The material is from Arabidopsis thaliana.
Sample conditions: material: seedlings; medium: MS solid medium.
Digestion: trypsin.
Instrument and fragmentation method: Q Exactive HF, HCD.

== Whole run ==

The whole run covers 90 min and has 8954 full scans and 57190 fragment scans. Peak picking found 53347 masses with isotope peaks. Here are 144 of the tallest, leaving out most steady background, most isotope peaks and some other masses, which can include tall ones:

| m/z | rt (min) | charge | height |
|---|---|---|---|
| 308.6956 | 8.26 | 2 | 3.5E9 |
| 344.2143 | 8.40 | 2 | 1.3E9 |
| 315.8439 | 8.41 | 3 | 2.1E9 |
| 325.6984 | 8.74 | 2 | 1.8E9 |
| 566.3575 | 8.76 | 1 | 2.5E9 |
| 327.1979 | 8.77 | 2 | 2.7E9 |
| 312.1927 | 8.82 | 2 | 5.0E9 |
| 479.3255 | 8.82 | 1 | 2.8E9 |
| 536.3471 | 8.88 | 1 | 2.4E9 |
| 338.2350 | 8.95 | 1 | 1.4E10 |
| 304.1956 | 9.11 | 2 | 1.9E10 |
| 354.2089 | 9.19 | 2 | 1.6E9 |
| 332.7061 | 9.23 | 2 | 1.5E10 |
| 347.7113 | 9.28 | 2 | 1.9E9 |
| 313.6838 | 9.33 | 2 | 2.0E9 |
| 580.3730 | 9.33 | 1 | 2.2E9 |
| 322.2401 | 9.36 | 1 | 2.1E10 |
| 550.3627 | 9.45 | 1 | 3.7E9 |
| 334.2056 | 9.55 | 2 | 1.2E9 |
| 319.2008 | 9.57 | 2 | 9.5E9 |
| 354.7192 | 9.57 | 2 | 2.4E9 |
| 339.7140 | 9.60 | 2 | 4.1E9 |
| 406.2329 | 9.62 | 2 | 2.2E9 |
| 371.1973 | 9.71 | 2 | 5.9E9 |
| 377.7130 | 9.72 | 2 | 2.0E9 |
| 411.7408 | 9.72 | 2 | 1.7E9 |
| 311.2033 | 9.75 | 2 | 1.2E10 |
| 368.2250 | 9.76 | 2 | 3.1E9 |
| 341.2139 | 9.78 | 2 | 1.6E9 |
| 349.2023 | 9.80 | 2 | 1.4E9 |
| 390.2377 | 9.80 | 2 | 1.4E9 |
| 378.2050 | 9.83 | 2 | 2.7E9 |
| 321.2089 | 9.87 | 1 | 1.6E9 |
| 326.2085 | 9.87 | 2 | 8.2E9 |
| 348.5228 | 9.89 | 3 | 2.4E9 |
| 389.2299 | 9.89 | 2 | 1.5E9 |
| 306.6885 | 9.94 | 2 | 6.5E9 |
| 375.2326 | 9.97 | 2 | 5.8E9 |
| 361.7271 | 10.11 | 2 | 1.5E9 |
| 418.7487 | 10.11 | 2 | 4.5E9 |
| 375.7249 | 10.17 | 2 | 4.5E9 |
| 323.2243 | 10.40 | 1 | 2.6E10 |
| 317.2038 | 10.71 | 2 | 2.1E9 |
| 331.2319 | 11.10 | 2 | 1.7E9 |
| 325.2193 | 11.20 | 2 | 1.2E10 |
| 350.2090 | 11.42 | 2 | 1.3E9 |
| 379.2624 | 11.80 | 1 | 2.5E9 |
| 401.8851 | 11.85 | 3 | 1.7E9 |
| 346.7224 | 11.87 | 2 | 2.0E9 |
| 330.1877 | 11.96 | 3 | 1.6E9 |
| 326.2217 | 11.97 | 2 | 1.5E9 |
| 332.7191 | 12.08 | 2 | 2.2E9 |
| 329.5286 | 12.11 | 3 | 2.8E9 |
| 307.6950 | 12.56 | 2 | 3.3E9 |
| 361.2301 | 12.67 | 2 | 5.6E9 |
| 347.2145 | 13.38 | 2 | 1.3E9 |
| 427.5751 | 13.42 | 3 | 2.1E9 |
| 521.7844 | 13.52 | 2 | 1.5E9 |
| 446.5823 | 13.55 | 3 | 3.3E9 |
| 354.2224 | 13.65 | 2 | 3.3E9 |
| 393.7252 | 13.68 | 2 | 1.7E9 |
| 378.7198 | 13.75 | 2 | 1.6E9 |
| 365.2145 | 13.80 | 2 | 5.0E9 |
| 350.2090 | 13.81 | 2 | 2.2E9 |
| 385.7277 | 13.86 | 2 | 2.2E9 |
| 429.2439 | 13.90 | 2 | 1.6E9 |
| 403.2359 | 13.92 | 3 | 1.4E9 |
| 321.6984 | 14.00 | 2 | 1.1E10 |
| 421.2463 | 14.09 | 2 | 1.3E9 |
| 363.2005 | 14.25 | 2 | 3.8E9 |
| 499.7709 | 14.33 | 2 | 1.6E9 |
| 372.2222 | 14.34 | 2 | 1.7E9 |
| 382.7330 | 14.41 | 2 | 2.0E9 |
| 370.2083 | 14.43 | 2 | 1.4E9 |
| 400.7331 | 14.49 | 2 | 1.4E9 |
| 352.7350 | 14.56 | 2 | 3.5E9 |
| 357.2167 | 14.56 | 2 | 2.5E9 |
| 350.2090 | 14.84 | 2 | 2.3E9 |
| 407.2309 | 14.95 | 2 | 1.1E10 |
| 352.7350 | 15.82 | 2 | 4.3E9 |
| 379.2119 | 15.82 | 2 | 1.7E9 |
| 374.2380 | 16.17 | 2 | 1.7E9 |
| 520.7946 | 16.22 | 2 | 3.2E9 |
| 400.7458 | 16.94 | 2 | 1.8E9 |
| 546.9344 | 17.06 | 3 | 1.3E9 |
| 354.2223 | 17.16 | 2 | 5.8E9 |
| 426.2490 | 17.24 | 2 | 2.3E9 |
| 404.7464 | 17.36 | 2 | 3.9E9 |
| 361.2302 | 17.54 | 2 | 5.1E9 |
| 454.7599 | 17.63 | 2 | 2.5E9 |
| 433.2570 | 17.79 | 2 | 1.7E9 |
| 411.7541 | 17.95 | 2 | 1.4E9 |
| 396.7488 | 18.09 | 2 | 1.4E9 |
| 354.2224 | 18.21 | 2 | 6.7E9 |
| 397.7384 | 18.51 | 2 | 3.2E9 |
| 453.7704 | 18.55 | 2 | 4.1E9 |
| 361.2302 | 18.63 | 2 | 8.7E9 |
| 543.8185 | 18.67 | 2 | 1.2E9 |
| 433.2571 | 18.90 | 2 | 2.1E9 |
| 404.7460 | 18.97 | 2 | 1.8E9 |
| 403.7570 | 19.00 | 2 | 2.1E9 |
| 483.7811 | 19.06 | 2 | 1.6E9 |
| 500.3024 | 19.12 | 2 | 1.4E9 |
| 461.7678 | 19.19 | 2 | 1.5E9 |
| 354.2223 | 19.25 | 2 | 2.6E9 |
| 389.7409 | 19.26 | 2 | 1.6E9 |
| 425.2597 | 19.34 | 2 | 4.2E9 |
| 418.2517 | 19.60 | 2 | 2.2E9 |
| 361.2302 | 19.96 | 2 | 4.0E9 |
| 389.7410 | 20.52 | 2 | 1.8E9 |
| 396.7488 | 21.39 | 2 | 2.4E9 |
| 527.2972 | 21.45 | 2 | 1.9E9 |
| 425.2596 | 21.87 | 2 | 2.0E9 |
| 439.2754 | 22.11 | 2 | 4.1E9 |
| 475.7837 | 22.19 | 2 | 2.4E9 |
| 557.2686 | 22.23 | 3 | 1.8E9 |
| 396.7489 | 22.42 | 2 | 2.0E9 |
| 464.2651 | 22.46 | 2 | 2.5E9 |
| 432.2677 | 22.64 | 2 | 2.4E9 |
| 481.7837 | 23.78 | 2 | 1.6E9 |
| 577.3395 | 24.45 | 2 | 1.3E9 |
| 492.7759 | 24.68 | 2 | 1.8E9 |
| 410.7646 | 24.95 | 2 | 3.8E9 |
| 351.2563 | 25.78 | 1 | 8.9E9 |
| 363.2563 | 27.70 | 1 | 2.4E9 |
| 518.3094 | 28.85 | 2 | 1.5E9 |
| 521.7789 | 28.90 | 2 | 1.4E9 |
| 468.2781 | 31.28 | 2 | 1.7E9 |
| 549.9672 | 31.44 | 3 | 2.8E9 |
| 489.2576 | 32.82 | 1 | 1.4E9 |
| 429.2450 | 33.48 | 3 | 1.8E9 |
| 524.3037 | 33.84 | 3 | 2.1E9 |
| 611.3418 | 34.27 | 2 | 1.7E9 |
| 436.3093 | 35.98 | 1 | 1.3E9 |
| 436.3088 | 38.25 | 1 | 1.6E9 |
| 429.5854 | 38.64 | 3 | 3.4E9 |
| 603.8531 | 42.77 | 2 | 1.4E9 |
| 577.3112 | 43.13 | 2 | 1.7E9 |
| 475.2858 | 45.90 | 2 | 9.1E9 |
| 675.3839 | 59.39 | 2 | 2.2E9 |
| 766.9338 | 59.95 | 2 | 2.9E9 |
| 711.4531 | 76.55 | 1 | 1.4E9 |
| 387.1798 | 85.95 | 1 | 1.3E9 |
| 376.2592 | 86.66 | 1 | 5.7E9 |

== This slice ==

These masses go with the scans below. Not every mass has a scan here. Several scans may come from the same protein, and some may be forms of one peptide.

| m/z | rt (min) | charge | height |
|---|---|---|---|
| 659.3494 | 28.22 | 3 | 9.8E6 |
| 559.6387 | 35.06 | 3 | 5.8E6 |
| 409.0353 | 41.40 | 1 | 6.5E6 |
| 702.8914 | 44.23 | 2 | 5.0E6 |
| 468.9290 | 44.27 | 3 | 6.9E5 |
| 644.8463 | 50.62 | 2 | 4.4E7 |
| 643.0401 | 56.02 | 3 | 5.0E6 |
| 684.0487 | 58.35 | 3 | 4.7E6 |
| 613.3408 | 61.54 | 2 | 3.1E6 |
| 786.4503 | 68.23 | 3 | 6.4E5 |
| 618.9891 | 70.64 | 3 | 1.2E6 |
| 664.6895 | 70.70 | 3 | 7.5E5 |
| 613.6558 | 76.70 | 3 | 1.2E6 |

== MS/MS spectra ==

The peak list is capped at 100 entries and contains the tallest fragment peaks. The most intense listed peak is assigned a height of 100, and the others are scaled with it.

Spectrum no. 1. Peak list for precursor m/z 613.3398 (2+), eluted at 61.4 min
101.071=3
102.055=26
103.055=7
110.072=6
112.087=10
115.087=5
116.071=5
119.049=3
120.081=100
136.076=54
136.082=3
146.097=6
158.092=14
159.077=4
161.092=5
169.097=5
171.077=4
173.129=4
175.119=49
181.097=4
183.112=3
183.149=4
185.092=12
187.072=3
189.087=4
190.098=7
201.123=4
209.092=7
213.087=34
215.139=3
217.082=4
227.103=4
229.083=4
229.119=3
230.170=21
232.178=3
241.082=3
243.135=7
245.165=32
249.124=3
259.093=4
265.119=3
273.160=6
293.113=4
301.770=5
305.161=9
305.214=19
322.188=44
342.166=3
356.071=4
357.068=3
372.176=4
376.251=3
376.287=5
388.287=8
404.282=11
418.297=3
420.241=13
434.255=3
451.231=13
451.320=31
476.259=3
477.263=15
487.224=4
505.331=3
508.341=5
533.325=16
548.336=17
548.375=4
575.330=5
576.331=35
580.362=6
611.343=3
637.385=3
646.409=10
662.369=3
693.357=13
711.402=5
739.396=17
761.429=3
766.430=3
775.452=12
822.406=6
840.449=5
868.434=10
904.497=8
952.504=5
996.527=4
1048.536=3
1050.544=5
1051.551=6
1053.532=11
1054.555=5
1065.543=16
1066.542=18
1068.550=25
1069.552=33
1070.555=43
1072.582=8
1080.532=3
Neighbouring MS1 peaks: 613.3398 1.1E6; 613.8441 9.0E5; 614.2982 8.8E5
Peak annotations:
* 175.119 = y1
* 322.188 = y2
* 451.231 = y3
* 693.357 = y5
* 822.406 = y6
* 404.282 = b1
* 533.325 = b2
* 646.409 = b3
* 775.452 = b4
* 904.497 = b5
* 158.092 = y1-NH3
* 305.161 = y2-NH3
* 376.287 = a1
* 505.331 = a2
* 372.176 = int. ELE
* 102.055 = Imm-E
* 112.087 = Imm-R-NH3
* 120.081 = Imm-F
* 305.214 = intact tag
Proposed peptides:
* [TMTpro]-VELEEFR, 98%

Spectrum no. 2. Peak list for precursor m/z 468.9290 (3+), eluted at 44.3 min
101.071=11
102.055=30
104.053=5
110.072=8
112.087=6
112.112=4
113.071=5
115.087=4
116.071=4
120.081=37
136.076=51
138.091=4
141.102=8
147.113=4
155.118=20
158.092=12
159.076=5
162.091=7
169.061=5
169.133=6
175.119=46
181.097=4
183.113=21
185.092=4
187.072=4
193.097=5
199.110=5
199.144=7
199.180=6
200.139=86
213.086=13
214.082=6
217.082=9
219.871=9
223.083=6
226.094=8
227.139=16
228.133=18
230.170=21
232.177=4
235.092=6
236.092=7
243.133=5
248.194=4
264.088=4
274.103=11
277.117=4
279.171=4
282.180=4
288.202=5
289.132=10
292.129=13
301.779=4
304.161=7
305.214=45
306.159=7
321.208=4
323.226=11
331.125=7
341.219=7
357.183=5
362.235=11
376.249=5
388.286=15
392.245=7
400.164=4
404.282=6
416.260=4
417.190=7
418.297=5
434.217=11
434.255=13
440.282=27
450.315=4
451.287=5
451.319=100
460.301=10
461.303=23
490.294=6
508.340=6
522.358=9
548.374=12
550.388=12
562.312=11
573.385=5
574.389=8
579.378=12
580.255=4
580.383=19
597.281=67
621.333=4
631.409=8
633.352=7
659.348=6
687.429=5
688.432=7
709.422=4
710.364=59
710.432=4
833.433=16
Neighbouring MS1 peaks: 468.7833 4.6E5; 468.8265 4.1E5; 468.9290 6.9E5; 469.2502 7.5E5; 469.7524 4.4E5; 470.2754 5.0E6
Peak annotations:
* 175.119 = y1
* 288.202 = y2
* 416.260 = y3
* 659.348 = y5
* 434.255 = b1
* 562.312 = b2
* 633.352 = b3
* 158.092 = y1-NH3
* 101.071 = Imm-Q
* 102.055 = Imm-E
* 112.087 = Imm-R-NH3
* 305.214 = intact tag
Proposed peptides:
* [TMTpro]-EQALQDQLR, 90%

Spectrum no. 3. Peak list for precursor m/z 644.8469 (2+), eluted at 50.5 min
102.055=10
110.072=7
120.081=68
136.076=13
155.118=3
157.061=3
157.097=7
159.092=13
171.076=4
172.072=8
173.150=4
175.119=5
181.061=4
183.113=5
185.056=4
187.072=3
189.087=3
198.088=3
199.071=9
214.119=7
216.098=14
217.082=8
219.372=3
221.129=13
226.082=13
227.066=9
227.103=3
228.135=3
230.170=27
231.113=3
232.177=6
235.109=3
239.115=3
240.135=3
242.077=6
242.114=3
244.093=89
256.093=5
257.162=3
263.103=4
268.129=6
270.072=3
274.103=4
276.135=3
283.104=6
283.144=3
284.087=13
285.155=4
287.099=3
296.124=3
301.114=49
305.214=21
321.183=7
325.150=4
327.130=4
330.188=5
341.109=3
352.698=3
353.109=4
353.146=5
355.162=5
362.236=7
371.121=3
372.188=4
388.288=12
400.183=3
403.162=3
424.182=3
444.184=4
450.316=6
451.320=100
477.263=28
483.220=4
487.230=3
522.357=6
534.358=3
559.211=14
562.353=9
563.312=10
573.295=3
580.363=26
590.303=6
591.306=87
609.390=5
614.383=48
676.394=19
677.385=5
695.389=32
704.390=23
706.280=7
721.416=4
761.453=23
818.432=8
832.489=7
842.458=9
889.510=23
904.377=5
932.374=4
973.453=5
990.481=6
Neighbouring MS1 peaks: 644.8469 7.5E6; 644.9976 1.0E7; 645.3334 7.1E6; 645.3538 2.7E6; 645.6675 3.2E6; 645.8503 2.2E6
Peak annotations:
* 451.320 = y1
* 614.383 = y2
* 761.453 = y3
* 832.489 = y4
* 889.510 = y5
* 244.093 = b2
* 301.114 = b3
* 400.183 = b4
* 226.082 = b2-H2O
* 227.066 = b2-NH3
* 283.104 = b3-H2O
* 284.087 = b3-NH3
* 216.098 = a2
* 372.188 = a4
* 157.097 = int. GV
* 187.072 = int. EG
* 214.119 = int. GVG
* 228.135 = int. VGA
* 276.135 = int. GAF
* 285.155 = int. GVGA
* 102.055 = Imm-E
* 120.081 = Imm-F
* 136.076 = Imm-Y
* 305.214 = intact tag
Proposed peptides:
* NEGVGAFYK[TMTpro], 99%

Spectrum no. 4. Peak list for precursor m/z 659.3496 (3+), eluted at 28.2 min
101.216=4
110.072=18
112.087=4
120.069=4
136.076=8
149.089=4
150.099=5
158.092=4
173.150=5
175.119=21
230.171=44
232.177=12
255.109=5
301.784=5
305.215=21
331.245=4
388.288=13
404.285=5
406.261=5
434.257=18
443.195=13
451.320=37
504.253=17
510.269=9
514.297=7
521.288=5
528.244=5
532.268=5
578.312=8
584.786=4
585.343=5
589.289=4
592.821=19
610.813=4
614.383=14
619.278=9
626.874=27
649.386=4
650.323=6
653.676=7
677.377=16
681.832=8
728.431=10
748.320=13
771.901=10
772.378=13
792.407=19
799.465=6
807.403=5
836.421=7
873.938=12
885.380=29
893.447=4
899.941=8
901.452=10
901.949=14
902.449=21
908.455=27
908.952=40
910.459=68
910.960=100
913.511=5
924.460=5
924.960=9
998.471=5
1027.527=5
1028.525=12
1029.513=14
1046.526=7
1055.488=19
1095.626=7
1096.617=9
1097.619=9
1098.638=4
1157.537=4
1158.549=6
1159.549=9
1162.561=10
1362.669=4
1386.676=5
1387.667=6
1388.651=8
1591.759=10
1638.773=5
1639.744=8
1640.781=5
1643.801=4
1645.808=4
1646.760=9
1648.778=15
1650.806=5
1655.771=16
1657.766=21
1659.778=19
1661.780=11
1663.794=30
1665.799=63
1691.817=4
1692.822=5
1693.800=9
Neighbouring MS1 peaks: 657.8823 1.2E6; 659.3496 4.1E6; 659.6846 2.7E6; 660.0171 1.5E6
Peak annotations:
* 451.320 = y1
* 614.383 = y2
* 728.431 = y3
* 799.465 = y4
* 913.511 = y5
* 1028.525 = y6
* 592.821 = y7^2
* 650.323 = y8^2
* 771.901 = y11^2
* 434.257 = b1
* 521.288 = b2
* 578.312 = b3
* 677.377 = b4
* 792.407 = b5
* 532.268 = b7^2
* 589.289 = b8^2
* 1362.669 = b10
* 681.832 = b10^2
* 1046.526 = b7-NH3
* 1159.549 = b8-H2O
* 406.261 = a1
* 649.386 = a4
* 653.676 = precursor-NH3^3
* 112.087 = Imm-R-NH3
* 136.076 = Imm-Y
* 305.215 = intact tag
Proposed peptides:
* [TMTpro]-ESGVDRDNANYK[TMTpro], 99%

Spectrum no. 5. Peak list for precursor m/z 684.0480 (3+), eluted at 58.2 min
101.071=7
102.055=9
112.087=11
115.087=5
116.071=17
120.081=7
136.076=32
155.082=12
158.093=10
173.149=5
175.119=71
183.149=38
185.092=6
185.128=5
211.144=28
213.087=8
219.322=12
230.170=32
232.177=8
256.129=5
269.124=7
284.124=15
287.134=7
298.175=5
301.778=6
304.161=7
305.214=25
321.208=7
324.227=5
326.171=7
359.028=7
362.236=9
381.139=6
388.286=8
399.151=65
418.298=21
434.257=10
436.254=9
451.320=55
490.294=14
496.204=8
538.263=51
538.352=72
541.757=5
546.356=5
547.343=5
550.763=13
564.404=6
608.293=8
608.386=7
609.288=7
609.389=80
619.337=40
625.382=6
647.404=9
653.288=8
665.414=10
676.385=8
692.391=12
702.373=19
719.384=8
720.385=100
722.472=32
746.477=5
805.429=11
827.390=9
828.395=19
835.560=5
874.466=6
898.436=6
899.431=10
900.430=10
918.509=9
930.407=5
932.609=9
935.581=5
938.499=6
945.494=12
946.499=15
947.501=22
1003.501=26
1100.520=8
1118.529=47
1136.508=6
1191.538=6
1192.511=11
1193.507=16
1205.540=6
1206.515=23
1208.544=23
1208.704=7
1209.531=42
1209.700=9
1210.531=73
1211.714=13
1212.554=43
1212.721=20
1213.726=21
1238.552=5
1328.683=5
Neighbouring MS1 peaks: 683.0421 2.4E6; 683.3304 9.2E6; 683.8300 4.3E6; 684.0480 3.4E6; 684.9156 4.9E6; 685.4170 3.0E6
Peak annotations:
* 451.320 = y1
* 538.352 = y2
* 609.389 = y3
* 722.472 = y4
* 835.560 = y5
* 932.609 = y6
* 362.236 = b1
* 490.294 = b2
* 619.337 = b3
* 720.385 = b4
* 874.466 = b6
* 1003.501 = b7
* 1118.529 = b8
* 702.373 = b4-H2O
* 1100.520 = b8-H2O
* 692.391 = a4
* 256.129 = int. TPG
* 284.124 = int. PGE
* 324.227 = int. PLL
* 326.171 = int. DPL
* 399.151 = int. PGED
* 496.204 = int. PGEDP
* 609.288 = int. PGEDPL
* 101.071 = Imm-Q
* 102.055 = Imm-E
* 305.214 = intact tag
Proposed peptides:
* [TMTpro]-GQETPGEDPLLASK[TMTpro], 99%
Probably co-isolated: [TMTpro]-MFEDAYER, 2+, precursor 682.83. Ions: y1 175.119, y2 304.161, y4 538.263, y5 653.288, b4 827.390, b5 898.436

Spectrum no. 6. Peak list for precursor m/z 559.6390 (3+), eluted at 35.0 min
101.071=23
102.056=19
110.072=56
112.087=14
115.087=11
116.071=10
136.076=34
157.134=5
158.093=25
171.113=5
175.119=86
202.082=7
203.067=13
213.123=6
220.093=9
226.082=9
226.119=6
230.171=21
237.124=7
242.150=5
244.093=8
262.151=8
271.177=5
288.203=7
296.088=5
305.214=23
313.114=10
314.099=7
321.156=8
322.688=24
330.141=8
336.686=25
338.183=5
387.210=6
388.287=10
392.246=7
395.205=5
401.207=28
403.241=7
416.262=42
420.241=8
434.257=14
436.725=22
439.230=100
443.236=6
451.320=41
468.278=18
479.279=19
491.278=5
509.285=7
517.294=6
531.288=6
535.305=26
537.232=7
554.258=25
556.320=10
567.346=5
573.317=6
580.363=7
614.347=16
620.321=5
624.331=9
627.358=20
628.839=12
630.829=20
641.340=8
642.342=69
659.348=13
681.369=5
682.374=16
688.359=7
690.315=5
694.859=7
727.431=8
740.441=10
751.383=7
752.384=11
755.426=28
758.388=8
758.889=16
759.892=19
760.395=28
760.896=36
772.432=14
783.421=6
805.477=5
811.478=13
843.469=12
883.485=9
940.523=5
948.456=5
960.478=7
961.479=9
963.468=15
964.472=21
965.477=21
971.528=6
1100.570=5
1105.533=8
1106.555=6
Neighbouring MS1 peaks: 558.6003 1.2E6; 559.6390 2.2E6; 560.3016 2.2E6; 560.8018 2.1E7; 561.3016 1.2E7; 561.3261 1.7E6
Peak annotations:
* 175.119 = y1
* 288.203 = y2
* 416.262 = y3
* 531.288 = y4
* 659.348 = y5
* 772.432 = y6
* 843.469 = y7
* 971.528 = y8
* 1100.570 = y9
* 628.839 = y10^2
* 420.241 = b1
* 509.285 = b6^2
* 573.317 = b7^2
* 630.829 = b8^2
* 694.859 = b9^2
* 158.093 = y1-NH3
* 271.177 = y2-NH3
* 641.340 = y5-H2O
* 620.321 = y10-NH3^2
* 688.359 = b3-NH3
* 392.246 = a1
* 101.071 = Imm-Q
* 102.056 = Imm-E
* 112.087 = Imm-R-NH3
* 305.214 = intact tag
* 642.342 = y5-H2O 13C
Proposed peptides:
* [TMTpro]-DREQALQDQLR via the M+1 peak, 99%

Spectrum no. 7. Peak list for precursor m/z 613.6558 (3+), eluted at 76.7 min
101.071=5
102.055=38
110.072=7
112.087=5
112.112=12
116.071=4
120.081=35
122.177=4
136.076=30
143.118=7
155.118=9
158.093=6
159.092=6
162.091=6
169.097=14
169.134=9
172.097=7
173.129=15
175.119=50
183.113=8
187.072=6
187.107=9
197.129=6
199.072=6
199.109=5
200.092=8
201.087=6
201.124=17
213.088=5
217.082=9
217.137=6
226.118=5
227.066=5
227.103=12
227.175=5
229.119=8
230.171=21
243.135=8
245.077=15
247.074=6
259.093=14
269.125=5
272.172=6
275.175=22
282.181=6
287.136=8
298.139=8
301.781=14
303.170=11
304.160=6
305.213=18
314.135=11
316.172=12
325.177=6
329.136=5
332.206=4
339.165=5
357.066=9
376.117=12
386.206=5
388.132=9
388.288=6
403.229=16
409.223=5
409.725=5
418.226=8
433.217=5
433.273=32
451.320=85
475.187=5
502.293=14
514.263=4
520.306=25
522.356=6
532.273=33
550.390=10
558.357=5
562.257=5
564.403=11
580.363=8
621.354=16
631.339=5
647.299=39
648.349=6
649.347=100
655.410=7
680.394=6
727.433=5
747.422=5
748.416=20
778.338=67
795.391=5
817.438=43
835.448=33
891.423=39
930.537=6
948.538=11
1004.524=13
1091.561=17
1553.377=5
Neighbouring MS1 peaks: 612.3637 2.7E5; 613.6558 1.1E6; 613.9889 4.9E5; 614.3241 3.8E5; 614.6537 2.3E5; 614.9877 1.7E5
Peak annotations:
* 175.119 = y1
* 304.160 = y2
* 403.229 = y3
* 532.273 = y4
* 647.299 = y5
* 778.338 = y6
* 891.423 = y7
* 433.273 = b1
* 520.306 = b2
* 649.347 = b3
* 748.416 = b4
* 835.448 = b5
* 948.538 = b6
* 158.093 = y1-NH3
* 287.136 = y2-NH3
* 386.206 = y3-NH3
* 514.263 = y4-H2O
* 502.293 = b2-H2O
* 631.339 = b3-H2O
* 817.438 = b5-H2O
* 621.354 = a3
* 169.097 = int. VS-H2O
* 173.129 = int. SL-CO
* 183.113 = int. SL-H2O
* 187.107 = int. VS
* 199.072 = int. SE-H2O
* 201.124 = int. SL
* 217.082 = int. SE
* 227.066 = int. DE-H2O
* 227.175 = int. LL
* 229.119 = int. EV
* 245.077 = int. DE
* 247.074 = int. MD
* 376.117 = int. MDE
* 475.187 = int. MDEV
* 101.071 = Imm-Q
* 102.055 = Imm-E
* 112.087 = Imm-R-NH3
* 305.213 = intact tag
Proposed peptides:
* [TMTpro]-QSEVSLLMDEVER, 99%

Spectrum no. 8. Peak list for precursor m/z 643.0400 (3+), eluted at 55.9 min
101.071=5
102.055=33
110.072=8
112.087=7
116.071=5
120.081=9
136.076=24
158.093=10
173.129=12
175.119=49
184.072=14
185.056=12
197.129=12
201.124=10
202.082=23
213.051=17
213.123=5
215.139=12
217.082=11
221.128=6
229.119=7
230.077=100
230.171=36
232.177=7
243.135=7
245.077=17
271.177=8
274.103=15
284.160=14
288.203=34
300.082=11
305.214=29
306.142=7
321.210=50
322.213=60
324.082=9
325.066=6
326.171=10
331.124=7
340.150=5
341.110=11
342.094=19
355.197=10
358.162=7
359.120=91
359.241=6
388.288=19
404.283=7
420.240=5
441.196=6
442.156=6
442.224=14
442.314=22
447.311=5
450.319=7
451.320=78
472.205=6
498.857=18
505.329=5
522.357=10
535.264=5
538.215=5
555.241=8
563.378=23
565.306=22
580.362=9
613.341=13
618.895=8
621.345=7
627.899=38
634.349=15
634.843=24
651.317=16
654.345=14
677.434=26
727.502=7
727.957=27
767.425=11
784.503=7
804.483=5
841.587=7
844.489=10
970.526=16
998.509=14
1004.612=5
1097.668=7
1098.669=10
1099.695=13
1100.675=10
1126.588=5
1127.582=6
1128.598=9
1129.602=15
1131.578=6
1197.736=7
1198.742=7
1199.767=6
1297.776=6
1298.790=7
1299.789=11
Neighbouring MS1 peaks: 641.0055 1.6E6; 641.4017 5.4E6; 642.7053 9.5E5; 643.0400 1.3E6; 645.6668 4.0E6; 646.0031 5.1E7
Peak annotations: nothing assigned
Proposed peptides: unknown

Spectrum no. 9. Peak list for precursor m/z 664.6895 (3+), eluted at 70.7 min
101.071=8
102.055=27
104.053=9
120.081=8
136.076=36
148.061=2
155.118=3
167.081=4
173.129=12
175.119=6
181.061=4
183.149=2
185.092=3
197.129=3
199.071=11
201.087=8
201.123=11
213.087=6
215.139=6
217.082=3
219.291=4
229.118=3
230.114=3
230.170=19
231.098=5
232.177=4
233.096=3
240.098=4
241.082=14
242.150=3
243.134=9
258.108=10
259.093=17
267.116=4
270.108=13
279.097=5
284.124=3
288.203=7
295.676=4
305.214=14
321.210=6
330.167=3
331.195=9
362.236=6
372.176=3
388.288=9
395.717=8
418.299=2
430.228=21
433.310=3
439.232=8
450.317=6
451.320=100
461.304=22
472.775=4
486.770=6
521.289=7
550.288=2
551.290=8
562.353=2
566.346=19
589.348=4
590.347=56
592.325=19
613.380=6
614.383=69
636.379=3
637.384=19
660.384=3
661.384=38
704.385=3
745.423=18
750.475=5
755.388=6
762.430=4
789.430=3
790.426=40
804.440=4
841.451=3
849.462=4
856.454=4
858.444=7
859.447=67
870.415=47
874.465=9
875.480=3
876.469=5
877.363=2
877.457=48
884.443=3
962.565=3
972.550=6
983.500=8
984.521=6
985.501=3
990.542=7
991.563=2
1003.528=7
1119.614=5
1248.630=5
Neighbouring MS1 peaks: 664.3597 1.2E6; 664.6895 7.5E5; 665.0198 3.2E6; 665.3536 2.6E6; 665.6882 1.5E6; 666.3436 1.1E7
Peak annotations:
* 451.320 = y1
* 566.346 = y2
* 637.384 = y3
* 750.475 = y4
* 521.289 = b2
* 592.325 = b3
* 755.388 = b4
* 870.415 = b5
* 983.500 = b6
* 433.310 = y1-H2O
* 990.542 = y6-H2O
* 372.176 = int. IQ[Deamidated]E
* 102.055 = Imm-E
* 136.076 = Imm-Y
* 305.214 = intact tag
Proposed peptides:
* [TMTpro]-SEAYDIQ[Deamidated]ELADK[TMTpro] via the M+1 peak, 60%
* [TMTpro]-SEAYDIQELADK[TMTpro] via the M+2 peak, 25%
The 1 Da shift has two readings: isotope or deamidation.

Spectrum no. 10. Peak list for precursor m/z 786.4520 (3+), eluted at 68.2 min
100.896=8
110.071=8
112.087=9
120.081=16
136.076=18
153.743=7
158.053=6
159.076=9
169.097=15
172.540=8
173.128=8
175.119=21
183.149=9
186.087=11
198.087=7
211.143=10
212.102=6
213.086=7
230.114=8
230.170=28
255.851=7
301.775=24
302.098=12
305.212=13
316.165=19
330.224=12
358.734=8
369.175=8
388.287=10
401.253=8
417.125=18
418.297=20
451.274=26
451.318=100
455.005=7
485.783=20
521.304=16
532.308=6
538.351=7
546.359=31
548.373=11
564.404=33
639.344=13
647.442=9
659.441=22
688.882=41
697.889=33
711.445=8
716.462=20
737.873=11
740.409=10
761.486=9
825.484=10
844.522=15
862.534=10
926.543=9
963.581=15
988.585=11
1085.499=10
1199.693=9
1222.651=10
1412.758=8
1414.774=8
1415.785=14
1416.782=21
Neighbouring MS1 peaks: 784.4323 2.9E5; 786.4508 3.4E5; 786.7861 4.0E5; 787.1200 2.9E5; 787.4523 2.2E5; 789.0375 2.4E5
Peak annotations:
* 451.318 = y1
* 564.404 = y2
* 711.445 = y3
* 825.484 = y4
* 926.543 = y5
* 418.297 = b1
* 546.359 = b2
* 659.441 = b3
* 716.462 = b4
* 844.522 = b5
* 988.585 = b7
* 647.442 = y3-CH4SO
* 761.486 = y4-CH4SO
* 862.534 = y5-CH4SO
* 963.581 = y6-CH4SO
* 1414.774 = b12-NH3
* 212.102 = int. SAA-H2O
* 230.114 = int. SAA
* 305.212 = intact tag
* 1415.785 = b12-NH3 13C
* 1416.782 = b12-NH3 13C2
Proposed peptides:
* [TMTpro]-IQLGQGSAASITTNM[Oxidation]LK[TMTpro], 99%

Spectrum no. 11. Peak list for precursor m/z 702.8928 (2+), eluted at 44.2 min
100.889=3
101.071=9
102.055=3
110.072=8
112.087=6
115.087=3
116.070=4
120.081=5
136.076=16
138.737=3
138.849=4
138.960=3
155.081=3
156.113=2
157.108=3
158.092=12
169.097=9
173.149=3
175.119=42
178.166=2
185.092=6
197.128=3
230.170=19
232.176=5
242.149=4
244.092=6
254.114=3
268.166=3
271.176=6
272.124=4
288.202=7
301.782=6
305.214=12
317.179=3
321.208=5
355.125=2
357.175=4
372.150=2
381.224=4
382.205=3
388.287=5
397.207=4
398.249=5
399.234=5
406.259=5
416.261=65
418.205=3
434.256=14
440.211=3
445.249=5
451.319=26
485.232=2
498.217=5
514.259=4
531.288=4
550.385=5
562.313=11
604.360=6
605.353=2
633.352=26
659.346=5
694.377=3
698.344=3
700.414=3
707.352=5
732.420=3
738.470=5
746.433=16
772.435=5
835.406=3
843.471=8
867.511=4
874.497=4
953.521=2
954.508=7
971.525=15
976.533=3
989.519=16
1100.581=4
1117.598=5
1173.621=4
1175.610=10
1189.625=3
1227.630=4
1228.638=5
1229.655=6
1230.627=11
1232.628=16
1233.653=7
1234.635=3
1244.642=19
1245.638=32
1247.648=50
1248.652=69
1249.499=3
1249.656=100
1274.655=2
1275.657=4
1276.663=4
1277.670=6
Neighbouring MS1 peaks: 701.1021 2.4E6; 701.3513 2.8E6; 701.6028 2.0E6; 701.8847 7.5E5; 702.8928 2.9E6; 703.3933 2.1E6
Same neutral mass as scan 2, in a different charge state and at about the same time. Shared peaks include that scan's b1, b2, b3, y1, y2, y3 and y5.
Peak annotations:
* 175.119 = y1
* 288.202 = y2
* 416.261 = y3
* 531.288 = y4
* 659.346 = y5
* 772.435 = y6
* 843.471 = y7
* 971.525 = y8
* 434.256 = b1
* 562.313 = b2
* 633.352 = b3
* 746.433 = b4
* 874.497 = b5
* 989.519 = b6
* 157.108 = y1-H2O
* 158.092 = y1-NH3
* 271.176 = y2-NH3
* 398.249 = y3-H2O
* 399.234 = y3-NH3
* 514.259 = y4-NH3
* 953.521 = y8-H2O
* 954.508 = y8-NH3
* 406.259 = a1
* 605.353 = a3
* 694.377 = precursor-NH3^2
* 357.175 = int. LQD
* 372.150 = int. QDQ
* 485.232 = int. LQDQ
* 101.071 = Imm-Q
* 102.055 = Imm-E
* 112.087 = Imm-R-NH3
* 305.214 = intact tag
Proposed peptides:
* [TMTpro]-EQALQDQLR, 99%

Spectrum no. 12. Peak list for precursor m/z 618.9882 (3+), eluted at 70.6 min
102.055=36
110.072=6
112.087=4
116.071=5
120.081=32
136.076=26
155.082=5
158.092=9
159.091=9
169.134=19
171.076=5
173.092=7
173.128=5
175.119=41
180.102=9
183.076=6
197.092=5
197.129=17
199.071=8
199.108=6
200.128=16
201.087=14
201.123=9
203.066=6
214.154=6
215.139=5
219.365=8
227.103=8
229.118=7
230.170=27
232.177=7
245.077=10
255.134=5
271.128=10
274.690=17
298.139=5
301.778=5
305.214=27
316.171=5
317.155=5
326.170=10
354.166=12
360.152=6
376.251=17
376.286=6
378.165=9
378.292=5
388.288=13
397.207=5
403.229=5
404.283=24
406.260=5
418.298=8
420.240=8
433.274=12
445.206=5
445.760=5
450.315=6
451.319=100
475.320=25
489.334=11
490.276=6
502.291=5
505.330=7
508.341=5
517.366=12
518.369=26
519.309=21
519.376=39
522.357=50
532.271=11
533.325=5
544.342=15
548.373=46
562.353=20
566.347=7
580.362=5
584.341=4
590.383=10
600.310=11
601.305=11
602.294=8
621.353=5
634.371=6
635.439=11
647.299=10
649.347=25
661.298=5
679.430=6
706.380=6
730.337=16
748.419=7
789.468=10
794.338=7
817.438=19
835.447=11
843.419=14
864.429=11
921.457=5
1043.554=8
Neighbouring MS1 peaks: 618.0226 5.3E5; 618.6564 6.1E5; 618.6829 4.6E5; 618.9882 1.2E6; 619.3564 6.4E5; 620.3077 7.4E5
Relative to scan 7, the neutral mass is about 16.00 Da heavier. Recurring here: that scan's b1, b3, b4, b5, y1, y3, y4 and y5. Moved by the same mass: scan 7's y6 to 794.338.
Peak annotations:
* 175.119 = y1
* 403.229 = y3
* 532.271 = y4
* 647.299 = y5
* 794.338 = y6
* 433.274 = b1
* 649.347 = b3
* 748.419 = b4
* 835.447 = b5
* 158.092 = y1-NH3
* 730.337 = y6-CH4SO
* 843.419 = y7-CH4SO
* 445.206 = y7-H2O^2
* 502.291 = b2-H2O
* 817.438 = b5-H2O
* 621.353 = a3
* 102.055 = Imm-E
* 112.087 = Imm-R-NH3
* 305.214 = intact tag
Proposed peptides:
* [TMTpro]-QSEVSLLM[Oxidation]DEVER, 90%

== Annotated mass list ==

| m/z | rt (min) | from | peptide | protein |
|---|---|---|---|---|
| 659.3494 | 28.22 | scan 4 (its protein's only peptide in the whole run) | [TMTpro]-ESGVDRDNANYK[TMTpro] | MWD9.26 (rests on one peptide) |
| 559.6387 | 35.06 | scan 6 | [TMTpro]-DREQALQDQLR via the M+1 peak | CASP |
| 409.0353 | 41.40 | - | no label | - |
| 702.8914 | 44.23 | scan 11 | [TMTpro]-EQALQDQLR | CASP |
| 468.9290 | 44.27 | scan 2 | [TMTpro]-EQALQDQLR | CASP |
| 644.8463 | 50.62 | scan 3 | NEGVGAFYK[TMTpro] | DTC |
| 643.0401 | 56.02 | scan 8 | no label | - |
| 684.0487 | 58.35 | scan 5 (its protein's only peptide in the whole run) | [TMTpro]-GQETPGEDPLLASK[TMTpro] | BXL4 (rests on one peptide) |
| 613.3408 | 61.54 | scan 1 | [TMTpro]-VELEEFR | CASP |
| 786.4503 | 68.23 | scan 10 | [TMTpro]-IQLGQGSAASITTNM[Oxidation]LK[TMTpro] | DTC |
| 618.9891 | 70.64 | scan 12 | [TMTpro]-QSEVSLLM[Oxidation]DEVER | CASP |
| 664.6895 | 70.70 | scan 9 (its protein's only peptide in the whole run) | [TMTpro]-SEAYDIQ[Deamidated]ELADK[TMTpro] via the M+1 peak (uncertain) | MWD9.26 (rests on one peptide) |
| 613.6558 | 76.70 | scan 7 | [TMTpro]-QSEVSLLMDEVER | CASP |

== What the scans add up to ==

- Scans 1, 2, 6, 7, 11 and 12: 4 peptides of Protein CASP (CASP, Q9LS42). These scans cover residues 149-155, 210-220 and 255-267 of its 689 residues.
- Scans 3 and 10: 2 peptides of Mitochondrial dicarboxylate/tricarboxylate transporter DTC (DTC, Q9C5M0). These scans cover residues 42-67 of its 298 residues.
- Scans 4 and 9: 2 peptides of Alpha/beta-Hydrolases superfamily protein (MWD9.26, Q9FMQ5). These scans cover residues 54-65 and 115-126 of its 340 residues.